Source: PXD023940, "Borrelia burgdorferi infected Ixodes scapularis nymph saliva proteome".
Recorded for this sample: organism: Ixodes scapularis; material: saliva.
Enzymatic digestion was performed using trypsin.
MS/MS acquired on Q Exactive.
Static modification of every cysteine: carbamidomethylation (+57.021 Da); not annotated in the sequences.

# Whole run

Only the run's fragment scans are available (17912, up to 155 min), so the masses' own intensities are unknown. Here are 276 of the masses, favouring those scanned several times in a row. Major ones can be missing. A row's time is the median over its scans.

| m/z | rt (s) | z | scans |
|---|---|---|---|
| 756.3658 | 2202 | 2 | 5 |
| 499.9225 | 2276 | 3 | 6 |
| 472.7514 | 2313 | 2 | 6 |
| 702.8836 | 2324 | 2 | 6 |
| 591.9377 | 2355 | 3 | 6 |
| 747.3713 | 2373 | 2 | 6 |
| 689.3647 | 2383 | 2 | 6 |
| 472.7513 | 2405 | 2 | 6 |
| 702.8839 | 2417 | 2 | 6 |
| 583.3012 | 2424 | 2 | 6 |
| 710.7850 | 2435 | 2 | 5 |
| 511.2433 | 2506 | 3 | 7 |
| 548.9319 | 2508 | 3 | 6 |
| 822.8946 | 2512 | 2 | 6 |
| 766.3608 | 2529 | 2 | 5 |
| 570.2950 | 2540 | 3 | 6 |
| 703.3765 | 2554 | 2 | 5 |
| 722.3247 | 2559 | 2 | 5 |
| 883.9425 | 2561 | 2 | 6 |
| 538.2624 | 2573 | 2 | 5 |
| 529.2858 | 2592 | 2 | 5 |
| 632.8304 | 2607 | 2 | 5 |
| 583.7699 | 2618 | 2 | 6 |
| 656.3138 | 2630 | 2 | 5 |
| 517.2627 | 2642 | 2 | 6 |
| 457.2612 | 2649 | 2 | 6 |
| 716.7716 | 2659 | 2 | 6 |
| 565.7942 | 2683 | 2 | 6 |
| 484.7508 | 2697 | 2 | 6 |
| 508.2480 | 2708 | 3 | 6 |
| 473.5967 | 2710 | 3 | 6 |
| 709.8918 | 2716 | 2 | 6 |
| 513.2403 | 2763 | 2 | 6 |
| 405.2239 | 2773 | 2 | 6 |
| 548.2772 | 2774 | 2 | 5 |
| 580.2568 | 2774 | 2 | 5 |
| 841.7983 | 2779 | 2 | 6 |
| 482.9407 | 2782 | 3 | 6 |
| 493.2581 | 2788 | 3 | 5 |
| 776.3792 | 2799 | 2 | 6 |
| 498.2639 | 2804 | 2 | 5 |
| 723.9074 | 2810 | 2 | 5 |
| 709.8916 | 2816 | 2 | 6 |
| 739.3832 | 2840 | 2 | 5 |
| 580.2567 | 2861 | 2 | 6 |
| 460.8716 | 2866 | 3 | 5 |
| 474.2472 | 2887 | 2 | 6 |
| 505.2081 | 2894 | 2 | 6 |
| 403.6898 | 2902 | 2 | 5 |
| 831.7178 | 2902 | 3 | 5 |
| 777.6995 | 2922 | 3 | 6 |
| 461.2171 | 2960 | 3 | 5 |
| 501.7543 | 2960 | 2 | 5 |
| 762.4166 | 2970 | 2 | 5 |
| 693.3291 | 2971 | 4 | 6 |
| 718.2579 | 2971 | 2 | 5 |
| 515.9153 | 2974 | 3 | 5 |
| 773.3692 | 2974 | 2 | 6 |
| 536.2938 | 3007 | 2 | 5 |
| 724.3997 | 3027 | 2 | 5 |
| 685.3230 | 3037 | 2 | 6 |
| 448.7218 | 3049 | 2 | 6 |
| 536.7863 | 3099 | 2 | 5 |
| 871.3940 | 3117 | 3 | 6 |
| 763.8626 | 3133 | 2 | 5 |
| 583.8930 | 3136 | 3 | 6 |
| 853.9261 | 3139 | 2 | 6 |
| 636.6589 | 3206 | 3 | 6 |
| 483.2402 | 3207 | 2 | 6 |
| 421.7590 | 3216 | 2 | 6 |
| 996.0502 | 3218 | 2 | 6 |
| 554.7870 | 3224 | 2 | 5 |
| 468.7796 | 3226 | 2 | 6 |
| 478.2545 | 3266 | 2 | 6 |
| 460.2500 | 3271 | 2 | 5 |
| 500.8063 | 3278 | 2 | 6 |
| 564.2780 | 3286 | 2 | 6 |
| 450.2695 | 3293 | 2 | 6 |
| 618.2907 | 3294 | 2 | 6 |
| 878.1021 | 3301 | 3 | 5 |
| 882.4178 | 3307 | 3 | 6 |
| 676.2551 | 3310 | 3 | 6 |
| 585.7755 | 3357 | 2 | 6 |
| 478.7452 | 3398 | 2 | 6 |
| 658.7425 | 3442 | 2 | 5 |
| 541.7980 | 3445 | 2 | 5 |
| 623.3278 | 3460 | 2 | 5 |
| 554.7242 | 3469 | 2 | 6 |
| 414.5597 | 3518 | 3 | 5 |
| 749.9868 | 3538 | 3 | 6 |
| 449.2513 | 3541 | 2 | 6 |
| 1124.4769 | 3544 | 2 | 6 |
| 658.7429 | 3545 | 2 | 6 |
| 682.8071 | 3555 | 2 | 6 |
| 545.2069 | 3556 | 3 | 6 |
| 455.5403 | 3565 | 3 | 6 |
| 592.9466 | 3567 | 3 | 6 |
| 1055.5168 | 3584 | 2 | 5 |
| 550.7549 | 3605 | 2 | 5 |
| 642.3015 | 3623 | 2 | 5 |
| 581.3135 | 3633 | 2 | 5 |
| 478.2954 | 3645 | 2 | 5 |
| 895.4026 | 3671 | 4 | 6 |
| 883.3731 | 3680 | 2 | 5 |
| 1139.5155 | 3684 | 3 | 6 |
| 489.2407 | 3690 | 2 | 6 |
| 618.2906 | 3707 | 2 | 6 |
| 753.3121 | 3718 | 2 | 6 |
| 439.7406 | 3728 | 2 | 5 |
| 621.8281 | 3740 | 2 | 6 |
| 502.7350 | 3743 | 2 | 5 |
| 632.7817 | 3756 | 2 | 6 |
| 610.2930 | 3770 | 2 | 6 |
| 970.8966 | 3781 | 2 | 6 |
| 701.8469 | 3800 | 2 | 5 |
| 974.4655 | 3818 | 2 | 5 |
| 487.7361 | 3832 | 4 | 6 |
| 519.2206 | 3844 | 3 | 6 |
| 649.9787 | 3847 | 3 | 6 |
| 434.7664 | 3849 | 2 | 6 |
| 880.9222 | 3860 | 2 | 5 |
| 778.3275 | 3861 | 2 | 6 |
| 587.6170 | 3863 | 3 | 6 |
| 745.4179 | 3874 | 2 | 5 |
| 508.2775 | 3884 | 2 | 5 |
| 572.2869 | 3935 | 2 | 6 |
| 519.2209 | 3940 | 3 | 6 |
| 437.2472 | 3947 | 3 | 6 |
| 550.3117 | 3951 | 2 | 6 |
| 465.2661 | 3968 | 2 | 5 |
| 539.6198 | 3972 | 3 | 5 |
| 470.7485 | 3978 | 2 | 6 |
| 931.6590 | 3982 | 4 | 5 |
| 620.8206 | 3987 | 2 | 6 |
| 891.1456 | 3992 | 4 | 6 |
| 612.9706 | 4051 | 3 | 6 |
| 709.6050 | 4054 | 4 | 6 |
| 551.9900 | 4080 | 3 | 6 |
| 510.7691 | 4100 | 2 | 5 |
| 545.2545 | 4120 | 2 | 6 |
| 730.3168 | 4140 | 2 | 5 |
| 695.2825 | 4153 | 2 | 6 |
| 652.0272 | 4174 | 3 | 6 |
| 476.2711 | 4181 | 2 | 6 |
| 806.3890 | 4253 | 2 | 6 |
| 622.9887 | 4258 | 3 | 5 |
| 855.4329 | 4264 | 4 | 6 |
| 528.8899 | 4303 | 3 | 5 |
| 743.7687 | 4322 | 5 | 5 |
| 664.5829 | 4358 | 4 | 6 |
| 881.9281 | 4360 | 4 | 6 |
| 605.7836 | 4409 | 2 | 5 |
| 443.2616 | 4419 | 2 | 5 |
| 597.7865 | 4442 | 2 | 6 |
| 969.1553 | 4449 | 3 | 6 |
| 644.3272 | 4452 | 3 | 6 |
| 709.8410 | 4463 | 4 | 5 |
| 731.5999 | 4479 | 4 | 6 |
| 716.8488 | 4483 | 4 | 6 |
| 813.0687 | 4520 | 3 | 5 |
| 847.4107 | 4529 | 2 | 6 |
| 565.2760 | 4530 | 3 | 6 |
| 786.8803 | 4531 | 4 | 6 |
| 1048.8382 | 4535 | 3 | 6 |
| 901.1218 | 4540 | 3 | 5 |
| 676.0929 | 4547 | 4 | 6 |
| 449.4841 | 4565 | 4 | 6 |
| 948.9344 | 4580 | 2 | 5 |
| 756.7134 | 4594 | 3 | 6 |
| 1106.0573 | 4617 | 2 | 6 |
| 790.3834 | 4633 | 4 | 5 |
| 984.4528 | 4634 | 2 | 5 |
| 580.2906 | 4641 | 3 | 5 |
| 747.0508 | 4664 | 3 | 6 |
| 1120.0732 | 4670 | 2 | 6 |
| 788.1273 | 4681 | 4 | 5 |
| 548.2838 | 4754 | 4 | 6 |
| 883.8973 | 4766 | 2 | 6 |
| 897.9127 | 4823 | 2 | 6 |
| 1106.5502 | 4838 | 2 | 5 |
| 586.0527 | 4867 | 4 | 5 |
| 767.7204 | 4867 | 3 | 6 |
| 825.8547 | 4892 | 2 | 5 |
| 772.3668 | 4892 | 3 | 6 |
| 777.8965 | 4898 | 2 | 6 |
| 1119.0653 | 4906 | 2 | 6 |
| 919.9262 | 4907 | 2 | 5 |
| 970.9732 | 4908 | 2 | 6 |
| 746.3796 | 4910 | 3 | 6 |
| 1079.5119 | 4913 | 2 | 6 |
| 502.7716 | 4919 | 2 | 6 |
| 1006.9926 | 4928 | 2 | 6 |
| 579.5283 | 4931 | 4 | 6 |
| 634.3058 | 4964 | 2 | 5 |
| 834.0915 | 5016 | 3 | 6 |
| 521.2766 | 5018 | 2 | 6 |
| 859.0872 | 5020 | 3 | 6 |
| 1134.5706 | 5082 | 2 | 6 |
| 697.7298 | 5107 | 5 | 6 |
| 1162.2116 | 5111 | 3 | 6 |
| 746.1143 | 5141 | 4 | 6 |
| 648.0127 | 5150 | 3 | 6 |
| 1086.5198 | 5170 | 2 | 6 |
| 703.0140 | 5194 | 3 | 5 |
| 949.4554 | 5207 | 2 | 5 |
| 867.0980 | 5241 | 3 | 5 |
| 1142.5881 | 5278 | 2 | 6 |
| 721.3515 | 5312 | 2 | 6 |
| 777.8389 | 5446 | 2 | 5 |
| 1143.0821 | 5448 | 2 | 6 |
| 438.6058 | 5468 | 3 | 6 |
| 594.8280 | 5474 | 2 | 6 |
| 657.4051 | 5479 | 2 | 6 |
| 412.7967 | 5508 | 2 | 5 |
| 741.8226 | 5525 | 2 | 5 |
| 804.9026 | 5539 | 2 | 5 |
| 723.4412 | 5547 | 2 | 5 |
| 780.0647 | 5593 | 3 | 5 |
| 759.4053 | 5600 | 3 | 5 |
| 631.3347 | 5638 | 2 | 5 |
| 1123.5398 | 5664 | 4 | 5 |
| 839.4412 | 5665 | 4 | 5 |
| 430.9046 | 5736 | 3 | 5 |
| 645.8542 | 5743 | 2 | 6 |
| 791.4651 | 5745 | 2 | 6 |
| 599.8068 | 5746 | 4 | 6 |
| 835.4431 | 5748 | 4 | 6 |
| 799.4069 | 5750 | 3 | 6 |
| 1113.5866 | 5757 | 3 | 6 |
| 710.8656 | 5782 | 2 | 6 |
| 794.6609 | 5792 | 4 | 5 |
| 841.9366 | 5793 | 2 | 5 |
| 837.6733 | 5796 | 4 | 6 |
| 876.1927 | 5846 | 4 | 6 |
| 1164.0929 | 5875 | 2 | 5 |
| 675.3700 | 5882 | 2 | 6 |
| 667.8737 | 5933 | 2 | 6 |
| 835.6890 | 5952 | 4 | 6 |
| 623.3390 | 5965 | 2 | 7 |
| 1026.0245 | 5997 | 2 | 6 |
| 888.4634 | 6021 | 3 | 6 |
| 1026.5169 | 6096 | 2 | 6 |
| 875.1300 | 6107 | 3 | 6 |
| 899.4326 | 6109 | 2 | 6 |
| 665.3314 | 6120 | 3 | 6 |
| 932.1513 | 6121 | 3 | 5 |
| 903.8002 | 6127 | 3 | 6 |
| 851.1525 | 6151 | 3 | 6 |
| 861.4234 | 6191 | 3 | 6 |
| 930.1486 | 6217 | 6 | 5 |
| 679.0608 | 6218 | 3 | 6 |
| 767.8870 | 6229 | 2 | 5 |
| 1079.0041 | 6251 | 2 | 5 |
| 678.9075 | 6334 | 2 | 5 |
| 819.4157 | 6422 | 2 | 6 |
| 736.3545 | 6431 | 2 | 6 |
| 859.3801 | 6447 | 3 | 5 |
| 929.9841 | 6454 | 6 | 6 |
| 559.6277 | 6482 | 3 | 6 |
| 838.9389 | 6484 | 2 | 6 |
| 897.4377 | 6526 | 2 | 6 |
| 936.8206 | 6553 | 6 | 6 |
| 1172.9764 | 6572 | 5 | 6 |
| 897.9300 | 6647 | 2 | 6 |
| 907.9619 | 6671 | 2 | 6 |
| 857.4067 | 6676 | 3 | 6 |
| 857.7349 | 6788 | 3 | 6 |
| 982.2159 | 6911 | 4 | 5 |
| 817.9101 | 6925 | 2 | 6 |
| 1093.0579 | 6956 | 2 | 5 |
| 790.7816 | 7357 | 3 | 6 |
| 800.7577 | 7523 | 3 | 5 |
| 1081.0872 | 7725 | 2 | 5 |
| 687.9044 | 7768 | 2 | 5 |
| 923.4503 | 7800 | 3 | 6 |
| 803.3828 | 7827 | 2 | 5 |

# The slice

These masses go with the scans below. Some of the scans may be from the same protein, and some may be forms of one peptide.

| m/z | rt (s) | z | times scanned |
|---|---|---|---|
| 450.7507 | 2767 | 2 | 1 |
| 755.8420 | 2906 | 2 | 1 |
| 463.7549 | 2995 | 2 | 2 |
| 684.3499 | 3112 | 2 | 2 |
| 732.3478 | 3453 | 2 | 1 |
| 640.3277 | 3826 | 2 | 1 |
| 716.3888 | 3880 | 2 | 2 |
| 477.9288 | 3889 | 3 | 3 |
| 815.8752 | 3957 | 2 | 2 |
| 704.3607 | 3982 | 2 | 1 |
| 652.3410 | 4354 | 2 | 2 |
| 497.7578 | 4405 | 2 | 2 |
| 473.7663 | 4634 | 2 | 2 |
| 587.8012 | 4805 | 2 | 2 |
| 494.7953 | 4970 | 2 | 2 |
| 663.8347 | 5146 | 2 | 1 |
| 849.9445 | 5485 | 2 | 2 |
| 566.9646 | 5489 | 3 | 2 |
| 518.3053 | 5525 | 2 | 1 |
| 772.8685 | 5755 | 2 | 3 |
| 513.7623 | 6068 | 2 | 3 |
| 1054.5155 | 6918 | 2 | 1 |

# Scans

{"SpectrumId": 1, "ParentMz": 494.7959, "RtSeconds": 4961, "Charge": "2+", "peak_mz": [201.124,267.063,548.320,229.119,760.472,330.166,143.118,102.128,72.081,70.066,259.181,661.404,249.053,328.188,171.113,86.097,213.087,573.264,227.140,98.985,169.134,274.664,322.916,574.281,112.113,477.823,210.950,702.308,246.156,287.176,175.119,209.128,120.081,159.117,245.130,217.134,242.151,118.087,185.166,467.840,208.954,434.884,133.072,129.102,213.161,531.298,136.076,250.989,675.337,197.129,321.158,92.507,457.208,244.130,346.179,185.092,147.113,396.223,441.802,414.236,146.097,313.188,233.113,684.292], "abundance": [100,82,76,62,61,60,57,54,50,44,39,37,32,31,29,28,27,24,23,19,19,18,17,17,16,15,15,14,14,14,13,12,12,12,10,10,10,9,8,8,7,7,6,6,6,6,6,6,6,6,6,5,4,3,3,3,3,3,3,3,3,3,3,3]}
Assigned peaks:
- 175.119: y1 +R
- 548.320: y4 +PIY
- 274.664: y4(2+)
- 661.404: y5 +L
- 760.472: y6 +V
- 229.119: b2 +DI
- 328.188: b3 +V
- 321.158: y2-NH3
- 531.298: y4-NH3
- 201.124: a2
- 185.166: internal-IV-CO
- 213.161: internal-IV
- 70.066: immonium P
- 72.081: immonium V
- 86.097: immonium L/I
- 136.076: immonium Y
Candidates:
* DIVLPIYR 95%

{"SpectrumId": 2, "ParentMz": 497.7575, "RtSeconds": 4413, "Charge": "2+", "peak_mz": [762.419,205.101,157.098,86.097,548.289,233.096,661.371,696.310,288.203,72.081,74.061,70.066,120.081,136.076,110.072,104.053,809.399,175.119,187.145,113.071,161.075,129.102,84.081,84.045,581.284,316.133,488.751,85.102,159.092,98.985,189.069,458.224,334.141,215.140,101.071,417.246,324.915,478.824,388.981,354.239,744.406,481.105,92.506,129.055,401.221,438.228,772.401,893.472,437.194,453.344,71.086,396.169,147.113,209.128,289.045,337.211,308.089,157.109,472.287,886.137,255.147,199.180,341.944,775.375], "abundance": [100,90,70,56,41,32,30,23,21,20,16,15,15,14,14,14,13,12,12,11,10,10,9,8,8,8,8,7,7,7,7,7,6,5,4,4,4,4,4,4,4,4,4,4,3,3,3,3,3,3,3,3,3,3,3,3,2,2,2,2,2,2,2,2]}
Assigned peaks:
- 175.119: y1 +R
- 288.203: y2 +I
- 417.246: y3 +E
- 548.289: y4 +M
- 661.371: y5 +L
- 762.419: y6 +T
- 233.096: b2 +TM
- 334.141: b3 +T
- 157.109: y1-H2O
- 744.406: y6-H2O
- 438.228: y7-H2O(2+)
- 316.133: b3-H2O
- 74.061: a1
- 205.101: a2
- 488.751: precursor-H2O(2+)
- 187.145: internal-TL-CO
- 215.140: internal-TL
- 84.045: immonium E-H2O
- 86.097: immonium L/I
- 104.053: immonium M
Candidates:
* TMTLMEIR 99%

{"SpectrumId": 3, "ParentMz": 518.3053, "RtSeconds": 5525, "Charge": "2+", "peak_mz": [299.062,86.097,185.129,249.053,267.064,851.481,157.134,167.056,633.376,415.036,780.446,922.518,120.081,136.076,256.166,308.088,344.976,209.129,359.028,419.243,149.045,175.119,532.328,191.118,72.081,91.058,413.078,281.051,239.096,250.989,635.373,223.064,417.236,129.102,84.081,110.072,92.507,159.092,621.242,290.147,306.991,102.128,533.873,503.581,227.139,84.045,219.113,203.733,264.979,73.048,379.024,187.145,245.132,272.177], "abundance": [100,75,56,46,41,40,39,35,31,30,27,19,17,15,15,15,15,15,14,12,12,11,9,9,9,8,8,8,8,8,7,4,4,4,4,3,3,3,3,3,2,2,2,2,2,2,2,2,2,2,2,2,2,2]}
Assigned peaks:
- 175.119: y1 +R
- 419.243: y3 +LM
- 532.328: y4 +I
- 633.376: y5 +T
- 780.446: y6 +F
- 851.481: y7 +A
- 922.518: y8 +A
- 185.129: b2 +LA
- 256.166: b3 +A
- 417.236: y7-H2O(2+)
- 157.134: a2
- 191.118: internal-AF-CO
- 219.113: internal-AF
- 245.132: internal-LM
- 86.097: immonium L/I
- 120.081: immonium F
Candidates:
* LAAFTILMR 99%

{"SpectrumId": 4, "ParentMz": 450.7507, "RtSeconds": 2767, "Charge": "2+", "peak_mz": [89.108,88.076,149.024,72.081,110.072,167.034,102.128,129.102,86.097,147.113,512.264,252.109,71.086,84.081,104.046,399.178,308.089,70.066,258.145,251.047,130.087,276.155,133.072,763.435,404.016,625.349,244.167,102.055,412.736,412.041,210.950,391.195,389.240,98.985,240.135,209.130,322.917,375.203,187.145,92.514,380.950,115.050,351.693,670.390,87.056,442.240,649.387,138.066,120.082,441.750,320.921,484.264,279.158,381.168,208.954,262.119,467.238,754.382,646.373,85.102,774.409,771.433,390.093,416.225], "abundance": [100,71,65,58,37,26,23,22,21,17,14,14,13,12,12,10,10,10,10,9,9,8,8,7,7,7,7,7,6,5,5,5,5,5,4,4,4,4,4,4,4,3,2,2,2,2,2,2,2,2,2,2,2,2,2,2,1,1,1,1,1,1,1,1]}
Assigned peaks:
- 147.113: y1 +K
- 276.155: y2 +E
- 389.240: y3 +I
- 649.387: y5 +FI
- 763.435: y6 +N
- 252.109: b2 +HN
- 399.178: b3 +F
- 512.264: b4 +I
- 625.349: b5 +I
- 754.382: b6 +E
- 129.102: y1-H2O
- 130.087: y1-NH3
- 258.145: y2-H2O
- 381.168: b3-H2O
- 484.264: a4
- 441.750: precursor-H2O(2+)
- 442.240: precursor-NH3(2+)
- 375.203: internal-NFI
- 84.081: immonium K-NH3
- 86.097: immonium L/I
- 87.056: immonium N
- 102.055: immonium E
- 110.072: immonium H
- 120.082: immonium F
Candidates:
* HNFIIEK 99%

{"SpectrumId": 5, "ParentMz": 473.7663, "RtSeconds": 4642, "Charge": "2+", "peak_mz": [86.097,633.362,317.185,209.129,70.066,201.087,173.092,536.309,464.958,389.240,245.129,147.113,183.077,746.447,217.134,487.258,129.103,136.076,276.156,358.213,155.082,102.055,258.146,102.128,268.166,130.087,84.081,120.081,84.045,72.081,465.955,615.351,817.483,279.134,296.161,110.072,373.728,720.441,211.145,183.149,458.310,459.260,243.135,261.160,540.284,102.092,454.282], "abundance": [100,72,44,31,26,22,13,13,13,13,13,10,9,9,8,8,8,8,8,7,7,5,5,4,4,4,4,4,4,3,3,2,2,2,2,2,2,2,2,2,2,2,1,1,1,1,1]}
Assigned peaks:
- 147.113: y1 +K
- 276.156: y2 +E
- 389.240: y3 +L
- 536.309: y4 +F
- 633.362: y5 +P
- 317.185: y5(2+)
- 746.447: y6 +L
- 373.728: y6(2+)
- 817.483: y7 +A
- 201.087: b2 +EA
- 129.103: y1-H2O
- 130.087: y1-NH3
- 258.146: y2-H2O
- 615.351: y5-H2O
- 183.077: b2-H2O
- 296.161: b3-H2O
- 540.284: b5-H2O
- 102.055: a1
- 173.092: a2
- 183.149: internal-LP-CO
- 211.145: internal-LP
- 217.134: internal-PF-CO
- 243.135: internal-LE
- 245.129: internal-PF
- 261.160: internal-FL
- 358.213: internal-LPF
- 487.258: internal-PFLE
- 70.066: immonium P
- 84.045: immonium E-H2O
- 84.081: immonium K-NH3
- 86.097: immonium L/I
- 120.081: immonium F
Candidates:
* EALPFLEK 99%

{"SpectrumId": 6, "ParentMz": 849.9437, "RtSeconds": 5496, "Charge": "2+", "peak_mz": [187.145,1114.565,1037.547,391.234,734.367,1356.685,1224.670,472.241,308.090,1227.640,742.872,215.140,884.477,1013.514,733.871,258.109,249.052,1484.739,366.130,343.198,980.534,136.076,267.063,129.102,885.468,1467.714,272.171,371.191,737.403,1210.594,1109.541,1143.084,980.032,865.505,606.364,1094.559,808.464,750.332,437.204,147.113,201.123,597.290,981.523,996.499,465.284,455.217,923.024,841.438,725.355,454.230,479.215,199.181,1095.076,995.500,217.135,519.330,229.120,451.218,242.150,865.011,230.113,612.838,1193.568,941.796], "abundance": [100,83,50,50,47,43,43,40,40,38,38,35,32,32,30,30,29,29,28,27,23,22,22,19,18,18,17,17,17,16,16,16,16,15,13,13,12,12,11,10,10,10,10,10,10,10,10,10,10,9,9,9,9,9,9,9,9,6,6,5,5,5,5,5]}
Assigned peaks:
- 147.113: y1 +K
- 391.234: y3 +PF
- 519.330: y4 +K
- 606.364: y5 +S
- 737.403: y6 +M
- 884.477: y7 +F
- 1013.514: y8 +E
- 1114.565: y9 +T
- 1227.640: y10 +L
- 1356.685: y11 +E
- 1484.739: y12 +Q
- 742.872: y12(2+)
- 215.140: b2 +TI
- 343.198: b3 +Q
- 472.241: b4 +E
- 129.102: y1-H2O
- 995.500: y8-H2O
- 1467.714: y12-NH3
- 733.871: y12-H2O(2+)
- 734.367: y12-NH3(2+)
- 454.230: b4-H2O
- 455.217: b4-NH3
- 187.145: a2
- 841.438: precursor-NH3(2+)
- 230.113: internal-QE-CO
- 242.150: internal-IQ
- 258.109: internal-QE
- 371.191: internal-IQE
- 996.499: y8-H2O iso1
Candidates:
* TIQELTEFMSKPFK 99%

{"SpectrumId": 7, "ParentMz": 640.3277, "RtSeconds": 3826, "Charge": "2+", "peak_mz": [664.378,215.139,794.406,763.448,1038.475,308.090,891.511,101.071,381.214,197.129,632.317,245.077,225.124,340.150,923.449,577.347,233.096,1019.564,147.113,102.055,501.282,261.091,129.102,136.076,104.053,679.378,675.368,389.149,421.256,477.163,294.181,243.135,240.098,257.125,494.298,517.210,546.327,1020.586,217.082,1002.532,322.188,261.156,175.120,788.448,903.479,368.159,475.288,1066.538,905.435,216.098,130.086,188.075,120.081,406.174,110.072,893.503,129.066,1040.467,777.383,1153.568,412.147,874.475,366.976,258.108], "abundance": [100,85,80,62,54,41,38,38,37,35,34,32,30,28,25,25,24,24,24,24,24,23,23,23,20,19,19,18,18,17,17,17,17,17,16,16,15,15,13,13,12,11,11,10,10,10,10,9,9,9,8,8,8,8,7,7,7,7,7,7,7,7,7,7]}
Assigned peaks:
- 175.120: y1 +R
- 322.188: y2 +F
- 421.256: y3 +V
- 577.347: y5 +GV
- 664.378: y6 +S
- 763.448: y7 +V
- 891.511: y8 +Q
- 1019.564: y9 +Q
- 261.091: b2 +ME
- 389.149: b3 +Q
- 517.210: b4 +Q
- 874.475: y8-NH3
- 1002.532: y9-NH3
- 501.282: y9-H2O(2+)
- 233.096: a2
- 101.071: immonium Q
- 102.055: immonium E
- 104.053: immonium M
- 120.081: immonium F
Candidates:
* MEQQVSGVVFR 99%
Apparently also in the isolation window: QSYDLEATLNK/2 at m/z 641.32, with y1 147.113, b2 216.098, y2 261.156, y4 475.288, y5 546.327, y6 675.368, y7 788.448, y8 903.479, y9 1066.538, y10 1153.568

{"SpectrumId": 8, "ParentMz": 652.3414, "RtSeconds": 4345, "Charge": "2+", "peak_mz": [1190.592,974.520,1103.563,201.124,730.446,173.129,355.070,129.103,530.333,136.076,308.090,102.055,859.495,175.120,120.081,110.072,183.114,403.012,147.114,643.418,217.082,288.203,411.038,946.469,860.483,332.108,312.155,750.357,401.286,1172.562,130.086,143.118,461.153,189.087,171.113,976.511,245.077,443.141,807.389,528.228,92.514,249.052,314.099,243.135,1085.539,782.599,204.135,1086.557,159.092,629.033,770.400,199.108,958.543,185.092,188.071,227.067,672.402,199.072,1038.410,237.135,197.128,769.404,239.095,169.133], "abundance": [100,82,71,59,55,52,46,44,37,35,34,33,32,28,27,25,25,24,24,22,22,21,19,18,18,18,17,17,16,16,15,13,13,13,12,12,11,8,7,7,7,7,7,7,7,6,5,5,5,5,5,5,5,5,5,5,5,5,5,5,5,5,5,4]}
Assigned peaks:
- 175.120: y1 +R
- 288.203: y2 +L
- 401.286: y3 +I
- 530.333: y4 +E
- 643.418: y5 +I
- 730.446: y6 +S
- 859.495: y7 +E
- 974.520: y8 +D
- 1103.563: y9 +E
- 1190.592: y10 +S
- 201.124: b2 +IS
- 1085.539: y9-H2O
- 1172.562: y10-H2O
- 183.114: b2-H2O
- 312.155: b3-H2O
- 173.129: a2
- 189.087: internal-SE-CO
- 199.072: internal-SE-H2O
- 217.082: internal-SE
- 227.067: internal-ED-H2O
- 243.135: internal-IE
- 245.077: internal-ED
- 314.099: internal-SED-H2O
- 332.108: internal-SED
- 461.153: internal-SEDE
- 102.055: immonium E
Candidates:
* ISEDESIEILR 99%

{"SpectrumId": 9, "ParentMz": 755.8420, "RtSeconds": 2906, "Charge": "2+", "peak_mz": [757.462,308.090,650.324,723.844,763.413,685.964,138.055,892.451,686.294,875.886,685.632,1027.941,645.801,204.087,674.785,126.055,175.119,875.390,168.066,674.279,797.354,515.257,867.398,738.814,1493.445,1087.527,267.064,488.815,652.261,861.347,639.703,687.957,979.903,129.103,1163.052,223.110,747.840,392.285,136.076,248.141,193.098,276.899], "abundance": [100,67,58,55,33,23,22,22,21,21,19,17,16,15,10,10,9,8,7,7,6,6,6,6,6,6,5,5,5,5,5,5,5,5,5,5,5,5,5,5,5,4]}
Assigned peaks:
- 175.119: y1 +R
- 650.324: y5
- 763.413: y6 +L
- 892.451: y7 +E
- 515.257: y8(2+) +H
- 645.801: y11(2+) +GM(+15.99)G
- 861.347: b8
- 797.354: b8-CH4SO
- 193.098: a2
- 723.844: precursor-CH4SO(2+)
- 136.076: immonium Y
Candidates:
* GYGM(+15.99)GHELPTNYR 99%

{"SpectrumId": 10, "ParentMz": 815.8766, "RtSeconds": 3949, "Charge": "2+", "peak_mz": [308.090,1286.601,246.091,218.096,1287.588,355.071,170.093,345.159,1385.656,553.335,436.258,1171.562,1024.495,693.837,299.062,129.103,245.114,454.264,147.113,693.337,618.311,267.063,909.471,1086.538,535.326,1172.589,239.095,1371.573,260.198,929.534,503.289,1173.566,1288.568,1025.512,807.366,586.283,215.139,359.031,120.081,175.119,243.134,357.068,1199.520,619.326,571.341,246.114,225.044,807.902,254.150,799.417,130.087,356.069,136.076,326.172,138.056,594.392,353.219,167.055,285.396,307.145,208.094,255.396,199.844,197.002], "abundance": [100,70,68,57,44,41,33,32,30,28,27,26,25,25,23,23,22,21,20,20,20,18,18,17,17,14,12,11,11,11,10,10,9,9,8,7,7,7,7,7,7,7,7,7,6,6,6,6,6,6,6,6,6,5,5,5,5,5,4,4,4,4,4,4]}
Assigned peaks:
- 147.113: y1 +K
- 260.198: y2 +I
- 503.289: y4 +NE
- 618.311: y5 +D
- 909.471: y7 +YK
- 1024.495: y8 +D
- 1171.562: y9 +F
- 586.283: y9(2+)
- 1286.601: y10 +D
- 1385.656: y11 +V
- 693.337: y11(2+)
- 246.091: b2 +NM
- 345.159: b3 +V
- 1371.573: b11
- 129.103: y1-H2O
- 130.087: y1-NH3
- 218.096: a2
- 807.366: precursor-NH3(2+)
- 215.139: internal-EI-CO
- 243.134: internal-EI
- 120.081: immonium F
- 136.076: immonium Y
- 693.837: y11(2+) iso1
Candidates:
* NMVDFDYKDNEIK 99%

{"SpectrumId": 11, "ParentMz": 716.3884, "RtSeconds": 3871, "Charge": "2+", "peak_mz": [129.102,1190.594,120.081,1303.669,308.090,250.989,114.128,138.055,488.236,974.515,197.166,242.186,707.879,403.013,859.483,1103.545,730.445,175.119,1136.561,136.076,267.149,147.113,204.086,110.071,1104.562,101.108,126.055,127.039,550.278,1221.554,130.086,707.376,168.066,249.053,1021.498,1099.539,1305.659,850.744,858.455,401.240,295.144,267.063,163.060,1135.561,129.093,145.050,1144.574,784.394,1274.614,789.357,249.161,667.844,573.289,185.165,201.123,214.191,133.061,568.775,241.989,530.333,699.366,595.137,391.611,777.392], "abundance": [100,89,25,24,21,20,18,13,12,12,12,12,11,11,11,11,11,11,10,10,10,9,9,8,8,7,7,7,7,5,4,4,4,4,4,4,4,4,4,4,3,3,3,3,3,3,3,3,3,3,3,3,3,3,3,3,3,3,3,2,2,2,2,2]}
Relative to scan 8, this peptide measures about 128.09 Da heavier. Recurring here: that scan's y1, y4, y6, y7, y8, y9 and y10.
Assigned peaks:
- 175.119: y1 +R
- 530.333: y4 +EIL
- 730.445: y6 +SI
- 859.483: y7 +E
- 974.515: y8 +D
- 1103.545: y9 +E
- 1190.594: y10 +S
- 1303.669: y11 +I
- 242.186: b2 +KI
- 573.289: b5 +SED
- 789.357: b7 +ES
- 1144.574: b10 +IEI
- 101.108: a1
- 214.191: a2
- 707.376: precursor-H2O(2+)
- 707.879: precursor-NH3(2+)
Candidates:
* KISEDESIEILR 99%

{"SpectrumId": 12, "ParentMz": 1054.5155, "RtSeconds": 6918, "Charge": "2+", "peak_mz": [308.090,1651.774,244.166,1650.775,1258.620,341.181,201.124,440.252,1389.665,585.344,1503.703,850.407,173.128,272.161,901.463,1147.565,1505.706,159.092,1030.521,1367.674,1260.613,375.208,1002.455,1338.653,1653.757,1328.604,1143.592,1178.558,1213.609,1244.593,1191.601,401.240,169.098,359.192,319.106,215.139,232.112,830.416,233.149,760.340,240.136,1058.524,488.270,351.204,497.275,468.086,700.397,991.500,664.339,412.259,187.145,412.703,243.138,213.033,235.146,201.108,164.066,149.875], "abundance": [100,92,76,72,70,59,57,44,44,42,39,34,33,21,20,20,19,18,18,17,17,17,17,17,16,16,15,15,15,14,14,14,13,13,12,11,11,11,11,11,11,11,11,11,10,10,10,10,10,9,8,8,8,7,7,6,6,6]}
Assigned peaks:
- 244.166: y2 +PK
- 375.208: y3 +M
- 585.344: y5 +PI
- 901.463: y8 +AMN
- 1030.521: y9 +E
- 1143.592: y10 +L
- 1258.620: y11 +D
- 1389.665: y12 +M
- 1503.703: y13 +N
- 1650.775: y14 +F
- 201.124: b2 +SI
- 272.161: b3 +A
- 359.192: b4 +S
- 850.407: b8
- 341.181: b4-H2O
- 440.252: b5-H2O
- 173.128: a2
- 1651.774: y14 iso1
Candidates:
* SIASVFNMDLEAMNPIMPK 99%

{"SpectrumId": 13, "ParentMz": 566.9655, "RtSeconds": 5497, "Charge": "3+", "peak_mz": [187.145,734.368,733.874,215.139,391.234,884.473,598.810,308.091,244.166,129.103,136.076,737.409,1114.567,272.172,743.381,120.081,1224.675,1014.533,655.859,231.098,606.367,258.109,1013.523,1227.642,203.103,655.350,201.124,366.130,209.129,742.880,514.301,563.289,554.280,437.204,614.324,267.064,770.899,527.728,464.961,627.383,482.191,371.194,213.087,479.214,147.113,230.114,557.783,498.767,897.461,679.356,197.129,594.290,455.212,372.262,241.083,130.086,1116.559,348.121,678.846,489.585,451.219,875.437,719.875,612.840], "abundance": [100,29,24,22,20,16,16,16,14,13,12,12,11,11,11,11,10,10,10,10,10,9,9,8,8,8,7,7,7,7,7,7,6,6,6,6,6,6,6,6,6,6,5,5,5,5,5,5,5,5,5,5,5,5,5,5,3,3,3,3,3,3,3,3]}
The same neutral mass as scan 6, at another charge and at about the same time. The peaks in common include scan 6's y3, y5, y6, y7, y8, y9, y10 and y12(2+).
Assigned peaks:
- 147.113: y1 +K
- 391.234: y3 +PF
- 606.367: y5 +SK
- 737.409: y6 +M
- 884.473: y7 +F
- 1013.523: y8 +E
- 1114.567: y9 +T
- 557.783: y9(2+)
- 1227.642: y10 +L
- 614.324: y10(2+)
- 678.846: y11(2+) +E
- 742.880: y12(2+) +Q
- 215.139: b2 +TI
- 129.103: y1-H2O
- 130.086: y1-NH3
- 733.874: y12-H2O(2+)
- 734.368: y12-NH3(2+)
- 197.129: b2-H2O
- 455.212: b4-NH3
- 187.145: a2
- 203.103: internal-TE-CO
- 213.087: internal-TE-H2O
- 230.114: internal-QE-CO
- 231.098: internal-TE
- 258.109: internal-QE
- 371.194: internal-IQE
- 120.081: immonium F
- 743.381: y12(2+) iso1
- 1014.533: y8 iso1
Candidates:
* TIQELTEFMSKPFK 99%

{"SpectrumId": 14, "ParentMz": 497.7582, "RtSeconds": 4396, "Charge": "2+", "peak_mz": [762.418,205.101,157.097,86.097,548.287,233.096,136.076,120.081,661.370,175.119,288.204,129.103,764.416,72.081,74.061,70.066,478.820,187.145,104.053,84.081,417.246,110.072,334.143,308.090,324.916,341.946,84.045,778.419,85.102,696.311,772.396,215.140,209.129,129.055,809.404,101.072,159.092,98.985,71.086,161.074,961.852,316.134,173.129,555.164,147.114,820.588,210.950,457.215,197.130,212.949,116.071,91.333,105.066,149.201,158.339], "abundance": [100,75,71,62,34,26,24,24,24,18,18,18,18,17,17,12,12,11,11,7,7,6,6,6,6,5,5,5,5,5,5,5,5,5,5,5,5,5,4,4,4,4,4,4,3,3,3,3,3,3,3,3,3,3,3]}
The same precursor as scan 2 and at about the same time. The peaks in common include scan 2's b2, b3, y1, y2, y3, y4, y5 and y6.
Assigned peaks:
- 175.119: y1 +R
- 288.204: y2 +I
- 417.246: y3 +E
- 548.287: y4 +M
- 661.370: y5 +L
- 762.418: y6 +T
- 233.096: b2 +TM
- 334.143: b3 +T
- 316.134: b3-H2O
- 74.061: a1
- 205.101: a2
- 187.145: internal-TL-CO
- 197.130: internal-TL-H2O
- 215.140: internal-TL
- 84.045: immonium E-H2O
- 86.097: immonium L/I
- 104.053: immonium M
Candidates:
* TMTLMEIR 99%

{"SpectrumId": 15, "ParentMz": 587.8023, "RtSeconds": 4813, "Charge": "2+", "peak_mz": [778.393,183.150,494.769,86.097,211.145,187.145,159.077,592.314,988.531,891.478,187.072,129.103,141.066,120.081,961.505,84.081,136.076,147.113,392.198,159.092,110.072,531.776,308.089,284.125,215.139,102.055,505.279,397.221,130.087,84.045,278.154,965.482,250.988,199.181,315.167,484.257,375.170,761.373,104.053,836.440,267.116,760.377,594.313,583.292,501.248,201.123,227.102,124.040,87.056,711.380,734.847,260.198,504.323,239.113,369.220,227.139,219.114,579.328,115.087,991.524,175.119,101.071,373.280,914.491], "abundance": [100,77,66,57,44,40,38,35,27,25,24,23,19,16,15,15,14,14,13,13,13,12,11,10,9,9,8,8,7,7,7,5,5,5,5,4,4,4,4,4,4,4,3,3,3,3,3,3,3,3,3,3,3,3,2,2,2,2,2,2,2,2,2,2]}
Assigned peaks:
- 147.113: y1 +K
- 278.154: y2 +M
- 392.198: y3 +N
- 505.279: y4 +I
- 592.314: y5 +S
- 778.393: y6 +W
- 891.478: y7 +L
- 988.531: y8 +P
- 494.769: y8(2+)
- 187.072: b2 +GE
- 284.125: b3 +P
- 583.292: b5 +LW
- 129.103: y1-H2O
- 130.087: y1-NH3
- 375.170: y3-NH3
- 760.377: y6-H2O
- 761.373: y6-NH3
- 159.077: a2
- 183.150: internal-PL-CO
- 201.123: internal-SI
- 211.145: internal-PL
- 227.102: internal-EP
- 315.167: internal-SIN
- 484.257: internal-PLWS
- 501.248: internal-WSIN
- 711.380: internal-PLWSIN
- 84.045: immonium E-H2O
- 84.081: immonium K-NH3
- 86.097: immonium L/I
- 87.056: immonium N
- 102.055: immonium E
- 104.053: immonium M
- 159.092: immonium W
Candidates:
* GEPLWSINMK 99%

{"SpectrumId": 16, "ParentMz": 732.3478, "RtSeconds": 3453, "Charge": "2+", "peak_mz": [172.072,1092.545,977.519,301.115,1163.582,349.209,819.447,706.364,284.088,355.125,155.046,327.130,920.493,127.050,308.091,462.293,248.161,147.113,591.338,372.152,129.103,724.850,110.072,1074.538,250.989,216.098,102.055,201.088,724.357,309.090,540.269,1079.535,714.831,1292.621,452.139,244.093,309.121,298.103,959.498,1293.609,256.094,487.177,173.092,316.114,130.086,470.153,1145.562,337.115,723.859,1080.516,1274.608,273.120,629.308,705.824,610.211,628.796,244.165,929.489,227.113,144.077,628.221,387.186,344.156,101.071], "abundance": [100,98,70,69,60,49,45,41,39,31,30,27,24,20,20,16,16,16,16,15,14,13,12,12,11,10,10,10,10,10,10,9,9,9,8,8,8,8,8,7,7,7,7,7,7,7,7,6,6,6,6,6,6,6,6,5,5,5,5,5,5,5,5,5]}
Assigned peaks:
- 147.113: y1 +K
- 248.161: y2 +T
- 349.209: y3 +T
- 462.293: y4 +I
- 591.338: y5 +E
- 706.364: y6 +D
- 819.447: y7 +I
- 920.493: y8 +T
- 977.519: y9 +G
- 1092.545: y10 +D
- 1163.582: y11 +A
- 1292.621: y12 +E
- 172.072: b2 +GN
- 301.115: b3 +E
- 372.152: b4 +A
- 487.177: b5 +D
- 129.103: y1-H2O
- 130.086: y1-NH3
- 959.498: y9-H2O
- 1074.538: y10-H2O
- 1145.562: y11-H2O
- 1274.608: y12-H2O
- 155.046: b2-NH3
- 284.088: b3-NH3
- 355.125: b4-NH3
- 470.153: b5-NH3
- 628.221: b7-NH3
- 144.077: a2
- 273.120: a3
- 344.156: a4
- 173.092: internal-EA-CO
- 201.088: internal-EA
- 216.098: internal-NE-CO
- 244.093: internal-NE
- 298.103: internal-EAD-H2O
- 316.114: internal-EAD
- 387.186: internal-DGTI
- 102.055: immonium E
Candidates:
* GNEADGTIDEITTK 99%

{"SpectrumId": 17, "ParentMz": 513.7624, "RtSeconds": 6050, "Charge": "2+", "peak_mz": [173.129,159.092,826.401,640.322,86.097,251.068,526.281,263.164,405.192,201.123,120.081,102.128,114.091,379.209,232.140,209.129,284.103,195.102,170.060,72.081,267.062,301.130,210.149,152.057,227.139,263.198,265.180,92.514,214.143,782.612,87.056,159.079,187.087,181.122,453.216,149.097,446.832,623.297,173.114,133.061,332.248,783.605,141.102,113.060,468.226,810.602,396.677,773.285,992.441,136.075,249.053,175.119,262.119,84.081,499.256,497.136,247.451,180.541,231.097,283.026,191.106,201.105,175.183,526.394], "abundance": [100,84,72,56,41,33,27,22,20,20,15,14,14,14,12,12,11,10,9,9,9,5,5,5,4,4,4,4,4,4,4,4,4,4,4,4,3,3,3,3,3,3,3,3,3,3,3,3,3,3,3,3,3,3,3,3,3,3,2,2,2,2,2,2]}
Assigned peaks:
- 175.119: y1 +R
- 232.140: y2 +G
- 379.209: y3 +F
- 526.281: y4 +F
- 640.322: y5 +N
- 826.401: y6 +W
- 201.123: b2 +SL
- 623.297: y5-NH3
- 405.192: y6-NH3(2+)
- 173.129: a2
- 262.119: internal-NF
- 301.130: internal-WN
- 86.097: immonium L/I
- 87.056: immonium N
- 120.081: immonium F
- 159.092: immonium W
Candidates:
* SLWNFFGR 99%

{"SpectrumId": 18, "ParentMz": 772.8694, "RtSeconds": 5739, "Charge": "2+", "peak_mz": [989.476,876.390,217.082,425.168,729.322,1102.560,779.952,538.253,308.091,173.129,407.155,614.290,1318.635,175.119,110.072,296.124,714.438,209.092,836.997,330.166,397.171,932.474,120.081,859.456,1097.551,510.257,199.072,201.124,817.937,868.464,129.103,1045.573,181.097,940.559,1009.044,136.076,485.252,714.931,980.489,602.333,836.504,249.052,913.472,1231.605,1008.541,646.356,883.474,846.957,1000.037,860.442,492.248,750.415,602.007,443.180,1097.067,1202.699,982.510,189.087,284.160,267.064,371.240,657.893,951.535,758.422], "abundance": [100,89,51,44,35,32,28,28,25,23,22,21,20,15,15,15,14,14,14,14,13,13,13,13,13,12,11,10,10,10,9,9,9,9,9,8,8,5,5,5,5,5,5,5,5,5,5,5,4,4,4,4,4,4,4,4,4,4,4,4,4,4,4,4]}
Assigned peaks:
- 175.119: y1 +R
- 485.252: y3 +FY
- 614.290: y4 +E
- 729.322: y5 +D
- 876.390: y6 +F
- 989.476: y7 +L
- 1102.560: y8 +I
- 1231.605: y9 +E
- 1318.635: y10 +S
- 443.180: b4
- 209.092: b2-H2O
- 296.124: b3-H2O
- 425.168: b4-H2O
- 538.253: b5-H2O
- 189.087: internal-SE-CO
- 199.072: internal-SE-H2O
- 217.082: internal-SE
- 330.166: internal-SEI
- 120.081: immonium F
- 136.076: immonium Y
Candidates:
* EPSEILFDEFYR 99%

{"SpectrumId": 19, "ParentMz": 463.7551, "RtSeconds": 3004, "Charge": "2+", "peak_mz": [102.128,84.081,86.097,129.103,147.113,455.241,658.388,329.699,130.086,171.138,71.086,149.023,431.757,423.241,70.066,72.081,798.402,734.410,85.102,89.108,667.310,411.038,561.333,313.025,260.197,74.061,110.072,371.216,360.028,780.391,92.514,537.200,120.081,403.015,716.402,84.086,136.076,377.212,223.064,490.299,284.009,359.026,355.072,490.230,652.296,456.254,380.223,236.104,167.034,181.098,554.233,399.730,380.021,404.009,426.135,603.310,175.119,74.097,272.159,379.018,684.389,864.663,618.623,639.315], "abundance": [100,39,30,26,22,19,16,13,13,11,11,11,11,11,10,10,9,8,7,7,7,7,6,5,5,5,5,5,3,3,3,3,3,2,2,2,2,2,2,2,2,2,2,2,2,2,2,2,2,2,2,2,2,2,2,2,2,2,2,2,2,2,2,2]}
Assigned peaks:
- 147.113: y1 +K
- 260.197: y2 +I
- 798.402: y6
- 554.233: b4
- 667.310: b5 +I
- 780.391: b6 +I
- 129.103: y1-H2O
- 130.086: y1-NH3
- 734.410: y6-CH4SO
- 490.230: b4-CH4SO
- 537.200: b4-NH3
- 603.310: b5-CH4SO
- 716.402: b6-CH4SO
- 639.315: a5
- 431.757: precursor-CH4SO(2+)
- 455.241: precursor-NH3(2+)
- 426.135: internal-DYM(+15.99)
- 84.081: immonium K-NH3
- 86.097: immonium L/I
- 136.076: immonium Y
Candidates:
* KDYM(+15.99)IIK 95%

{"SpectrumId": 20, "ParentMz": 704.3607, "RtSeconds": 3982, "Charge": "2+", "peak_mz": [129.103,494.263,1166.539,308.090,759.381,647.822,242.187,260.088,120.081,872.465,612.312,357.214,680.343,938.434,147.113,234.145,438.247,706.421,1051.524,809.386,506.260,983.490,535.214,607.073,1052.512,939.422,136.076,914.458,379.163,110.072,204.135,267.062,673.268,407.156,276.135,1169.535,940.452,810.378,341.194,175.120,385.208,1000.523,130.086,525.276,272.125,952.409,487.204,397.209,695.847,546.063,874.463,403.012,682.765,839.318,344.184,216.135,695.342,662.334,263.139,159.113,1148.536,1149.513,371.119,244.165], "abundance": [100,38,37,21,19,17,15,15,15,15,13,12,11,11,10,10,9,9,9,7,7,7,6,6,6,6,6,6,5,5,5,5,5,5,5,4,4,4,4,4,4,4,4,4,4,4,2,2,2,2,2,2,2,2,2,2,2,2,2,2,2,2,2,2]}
Assigned peaks:
- 147.113: y1 +K
- 234.145: y2 +S
- 397.209: y3 +Y
- 494.263: y4 +P
- 680.343: y5 +W
- 809.386: y6 +E
- 938.434: y7 +E
- 1051.524: y8 +L
- 1166.539: y9 +D
- 647.822: y10(2+) +K
- 242.187: b2 +LK
- 357.214: b3 +D
- 914.458: b7
- 506.260: b8(2+) +P
- 129.103: y1-H2O
- 130.086: y1-NH3
- 216.135: y2-H2O
- 662.334: y5-H2O
- 1148.536: y9-H2O
- 1149.513: y9-NH3
- 695.847: precursor-NH3(2+)
- 487.204: internal-DLEE
- 136.076: immonium Y
Candidates:
* LKDLEEWPYSK 99%
Apparently also in the isolation window: SGDFQLFSSPHGK/2 at m/z 703.84, with y2 204.135, b3 260.088, y3 341.194, b4 407.156, y4 438.247, y5 525.276, b5 535.214, y6 612.312, y7 759.381, y8 872.465, y9 1000.523

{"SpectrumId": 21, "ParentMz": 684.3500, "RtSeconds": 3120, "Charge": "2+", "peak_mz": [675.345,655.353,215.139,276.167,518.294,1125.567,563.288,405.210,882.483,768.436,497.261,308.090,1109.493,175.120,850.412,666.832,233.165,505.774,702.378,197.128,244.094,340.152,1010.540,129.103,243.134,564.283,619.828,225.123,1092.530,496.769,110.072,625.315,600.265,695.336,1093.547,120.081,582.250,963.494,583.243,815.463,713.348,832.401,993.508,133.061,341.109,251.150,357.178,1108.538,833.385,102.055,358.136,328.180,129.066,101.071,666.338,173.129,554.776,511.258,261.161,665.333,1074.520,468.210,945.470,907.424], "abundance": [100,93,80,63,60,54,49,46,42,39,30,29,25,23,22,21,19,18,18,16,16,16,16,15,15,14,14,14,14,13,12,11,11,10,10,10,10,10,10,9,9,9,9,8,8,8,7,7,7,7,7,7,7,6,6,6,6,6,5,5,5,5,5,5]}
Assigned peaks:
- 175.120: y1 +R
- 276.167: y2 +T
- 405.210: y3 +E
- 518.294: y4 +I
- 655.353: y5 +H
- 328.180: y5(2+)
- 768.436: y6 +L
- 882.483: y7 +N
- 1010.540: y8 +Q
- 505.774: y8(2+)
- 1125.567: y9 +D
- 563.288: y9(2+)
- 619.828: y10(2+) +I
- 243.134: b2 +EI
- 600.265: b5 +DQN
- 713.348: b6 +L
- 850.412: b7 +H
- 963.494: b8 +I
- 1092.530: b9 +E
- 993.508: y8-NH3
- 496.769: y8-H2O(2+)
- 497.261: y8-NH3(2+)
- 1108.538: y9-NH3
- 554.776: y9-NH3(2+)
- 225.123: b2-H2O
- 340.152: b3-H2O
- 468.210: b4-H2O
- 582.250: b5-H2O
- 583.243: b5-NH3
- 695.336: b6-H2O
- 832.401: b7-H2O
- 833.385: b7-NH3
- 1074.520: b9-H2O
- 102.055: a1
- 215.139: a2
- 675.345: precursor-H2O(2+)
- 244.094: internal-DQ
- 251.150: internal-LH
- 357.178: internal-IDQ
- 358.136: internal-DQN
- 101.071: immonium Q
- 110.072: immonium H
Candidates:
* EIDQNLHIETR 99%

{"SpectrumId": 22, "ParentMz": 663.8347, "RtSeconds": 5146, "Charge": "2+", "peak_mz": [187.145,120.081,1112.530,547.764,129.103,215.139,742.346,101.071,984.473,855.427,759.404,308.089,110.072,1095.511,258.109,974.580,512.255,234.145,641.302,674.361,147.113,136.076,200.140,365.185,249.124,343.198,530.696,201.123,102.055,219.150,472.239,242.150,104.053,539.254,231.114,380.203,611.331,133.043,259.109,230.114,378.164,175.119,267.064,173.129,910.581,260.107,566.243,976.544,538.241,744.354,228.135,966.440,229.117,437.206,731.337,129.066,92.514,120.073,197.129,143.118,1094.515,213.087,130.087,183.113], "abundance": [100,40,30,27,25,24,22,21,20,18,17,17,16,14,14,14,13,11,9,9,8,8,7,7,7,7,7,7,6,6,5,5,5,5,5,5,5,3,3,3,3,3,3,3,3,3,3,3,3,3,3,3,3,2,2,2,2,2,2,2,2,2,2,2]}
Compared with scan 6, the neutral mass is about 372.22 Da lighter. Shared peaks include that scan's b2, b3, b4 and y1. Moved by the same mass: scan 6's y5 to 234.145 (y2 here), y6 to 365.185 (y3 here), y7 to 512.255 (y4 here), y8 to 641.302 (y5 here), y9 to 742.346 (y6 here).
Assigned peaks:
- 147.113: y1 +K
- 234.145: y2 +S
- 365.185: y3 +M
- 512.255: y4 +F
- 641.302: y5 +E
- 742.346: y6 +T
- 855.427: y7 +L
- 984.473: y8 +E
- 1112.530: y9 +Q
- 215.139: b2 +TI
- 343.198: b3 +Q
- 472.239: b4 +E
- 129.103: y1-H2O
- 130.087: y1-NH3
- 1094.515: y9-H2O
- 1095.511: y9-NH3
- 547.764: y9-H2O(2+)
- 197.129: b2-H2O
- 187.145: a2
- 230.114: internal-QE-CO
- 242.150: internal-IQ
- 258.109: internal-QE
- 378.164: internal-TEF
- 101.071: immonium Q
- 102.055: immonium E
- 104.053: immonium M
- 120.081: immonium F
Candidates:
* TIQELTEFMSK 99%

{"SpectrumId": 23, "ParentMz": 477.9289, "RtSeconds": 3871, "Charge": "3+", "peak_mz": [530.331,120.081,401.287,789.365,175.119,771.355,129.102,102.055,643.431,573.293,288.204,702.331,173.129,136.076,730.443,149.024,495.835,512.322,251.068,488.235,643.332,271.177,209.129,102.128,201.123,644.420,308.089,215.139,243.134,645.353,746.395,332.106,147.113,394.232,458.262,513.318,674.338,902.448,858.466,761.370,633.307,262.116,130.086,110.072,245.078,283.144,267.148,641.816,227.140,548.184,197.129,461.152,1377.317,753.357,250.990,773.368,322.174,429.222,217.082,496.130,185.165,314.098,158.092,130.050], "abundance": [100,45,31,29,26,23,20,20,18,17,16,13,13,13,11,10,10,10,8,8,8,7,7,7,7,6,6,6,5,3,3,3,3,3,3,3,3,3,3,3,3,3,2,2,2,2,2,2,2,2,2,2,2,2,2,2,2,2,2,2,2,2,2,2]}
Same neutral mass as scan 11, at another charge and at about the same time. Shared peaks include that scan's b5, b7, y1, y4 and y6.
Assigned peaks:
- 175.119: y1 +R
- 288.204: y2 +L
- 401.287: y3 +I
- 530.331: y4 +E
- 730.443: y6 +SI
- 458.262: b4
- 573.293: b5 +D
- 702.331: b6 +E
- 789.365: b7 +S
- 902.448: b8 +I
- 158.092: y1-NH3
- 271.177: y2-NH3
- 512.322: y4-H2O
- 643.332: y11-H2O(2+)
- 771.355: b7-H2O
- 674.338: a6
- 761.370: a7
- 173.129: internal-IS-CO
- 201.123: internal-IS
- 215.139: internal-IE-CO
- 217.082: internal-SE
- 243.134: internal-IE
- 245.078: internal-ED
- 461.152: internal-SEDE
- 102.055: immonium E
Candidates:
* KISEDESIEILR 99%

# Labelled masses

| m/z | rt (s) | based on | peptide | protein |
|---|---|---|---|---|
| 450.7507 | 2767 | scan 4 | HNFIIEK | Putative vitellogenin-1 (A0A4D5RGV6) |
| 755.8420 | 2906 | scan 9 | GYGM(+15.99)GHELPTNYR | Putative vitellogenin-1 (A0A4D5RGV6) |
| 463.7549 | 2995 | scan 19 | KDYM(+15.99)IIK | Putative vitellogenin-1 (A0A4D5RGV6) |
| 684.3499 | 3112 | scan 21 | EIDQNLHIETR | Putative vitellogenin-1 (A0A4D5RGV6) |
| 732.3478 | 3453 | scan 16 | GNEADGTIDEITTK | a variant or close relative of Putative vitellogenin-1 (A0A4D5RGV6) |
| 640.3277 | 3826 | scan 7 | MEQQVSGVVFR | Putative vitellogenin-1 (A0A4D5RGV6) |
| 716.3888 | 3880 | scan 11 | KISEDESIEILR | Putative vitellogenin-1 (A0A4D5RGV6) |
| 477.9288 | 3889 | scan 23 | KISEDESIEILR | Putative vitellogenin-1 (A0A4D5RGV6) |
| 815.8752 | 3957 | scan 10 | NMVDFDYKDNEIK | Putative vitellogenin-1 (A0A4D5RGV6) |
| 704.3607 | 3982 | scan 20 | LKDLEEWPYSK | Putative vitellogenin-1 (A0A4D5RGV6) |
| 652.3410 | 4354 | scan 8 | ISEDESIEILR | Putative vitellogenin-1 (A0A4D5RGV6) |
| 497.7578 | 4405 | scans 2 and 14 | TMTLMEIR | Putative vitellogenin-1 (A0A4D5RGV6) |
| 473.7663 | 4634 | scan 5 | EALPFLEK | Putative vitellogenin-1 (A0A4D5RGV6) |
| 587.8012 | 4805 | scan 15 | GEPLWSINMK | Putative vitellogenin-1 (A0A4D5RGV6) |
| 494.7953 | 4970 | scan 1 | DIVLPIYR | Putative vitellogenin-1 (A0A4D5RGV6) |
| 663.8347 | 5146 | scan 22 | TIQELTEFMSK | Putative vitellogenin-1 (A0A4D5RGV6) |
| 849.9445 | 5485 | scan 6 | TIQELTEFMSKPFK | Putative vitellogenin-1 (A0A4D5RGV6) |
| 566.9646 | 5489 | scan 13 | TIQELTEFMSKPFK | Putative vitellogenin-1 (A0A4D5RGV6) |
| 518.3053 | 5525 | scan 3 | LAAFTILMR | Putative vitellogenin-1 (A0A4D5RGV6) |
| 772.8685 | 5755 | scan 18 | EPSEILFDEFYR | Putative vitellogenin-1 (A0A4D5RGV6) |
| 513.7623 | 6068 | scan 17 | SLWNFFGR | Putative vitellogenin-1 (A0A4D5RGV6) |
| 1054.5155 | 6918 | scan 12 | SIASVFNMDLEAMNPIMPK | Putative vitellogenin-1 (A0A4D5RGV6) |

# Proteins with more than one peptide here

- Scans 1, 2, 3, 4, 5, 6, 7, 8, 9, 10, 11, 12, 13, 14, 15, 16, 17, 18, 19, 20, 21, 22 and 23: 20 peptides of Putative vitellogenin-1 (A0A4D5RGV6) or of its close relatives.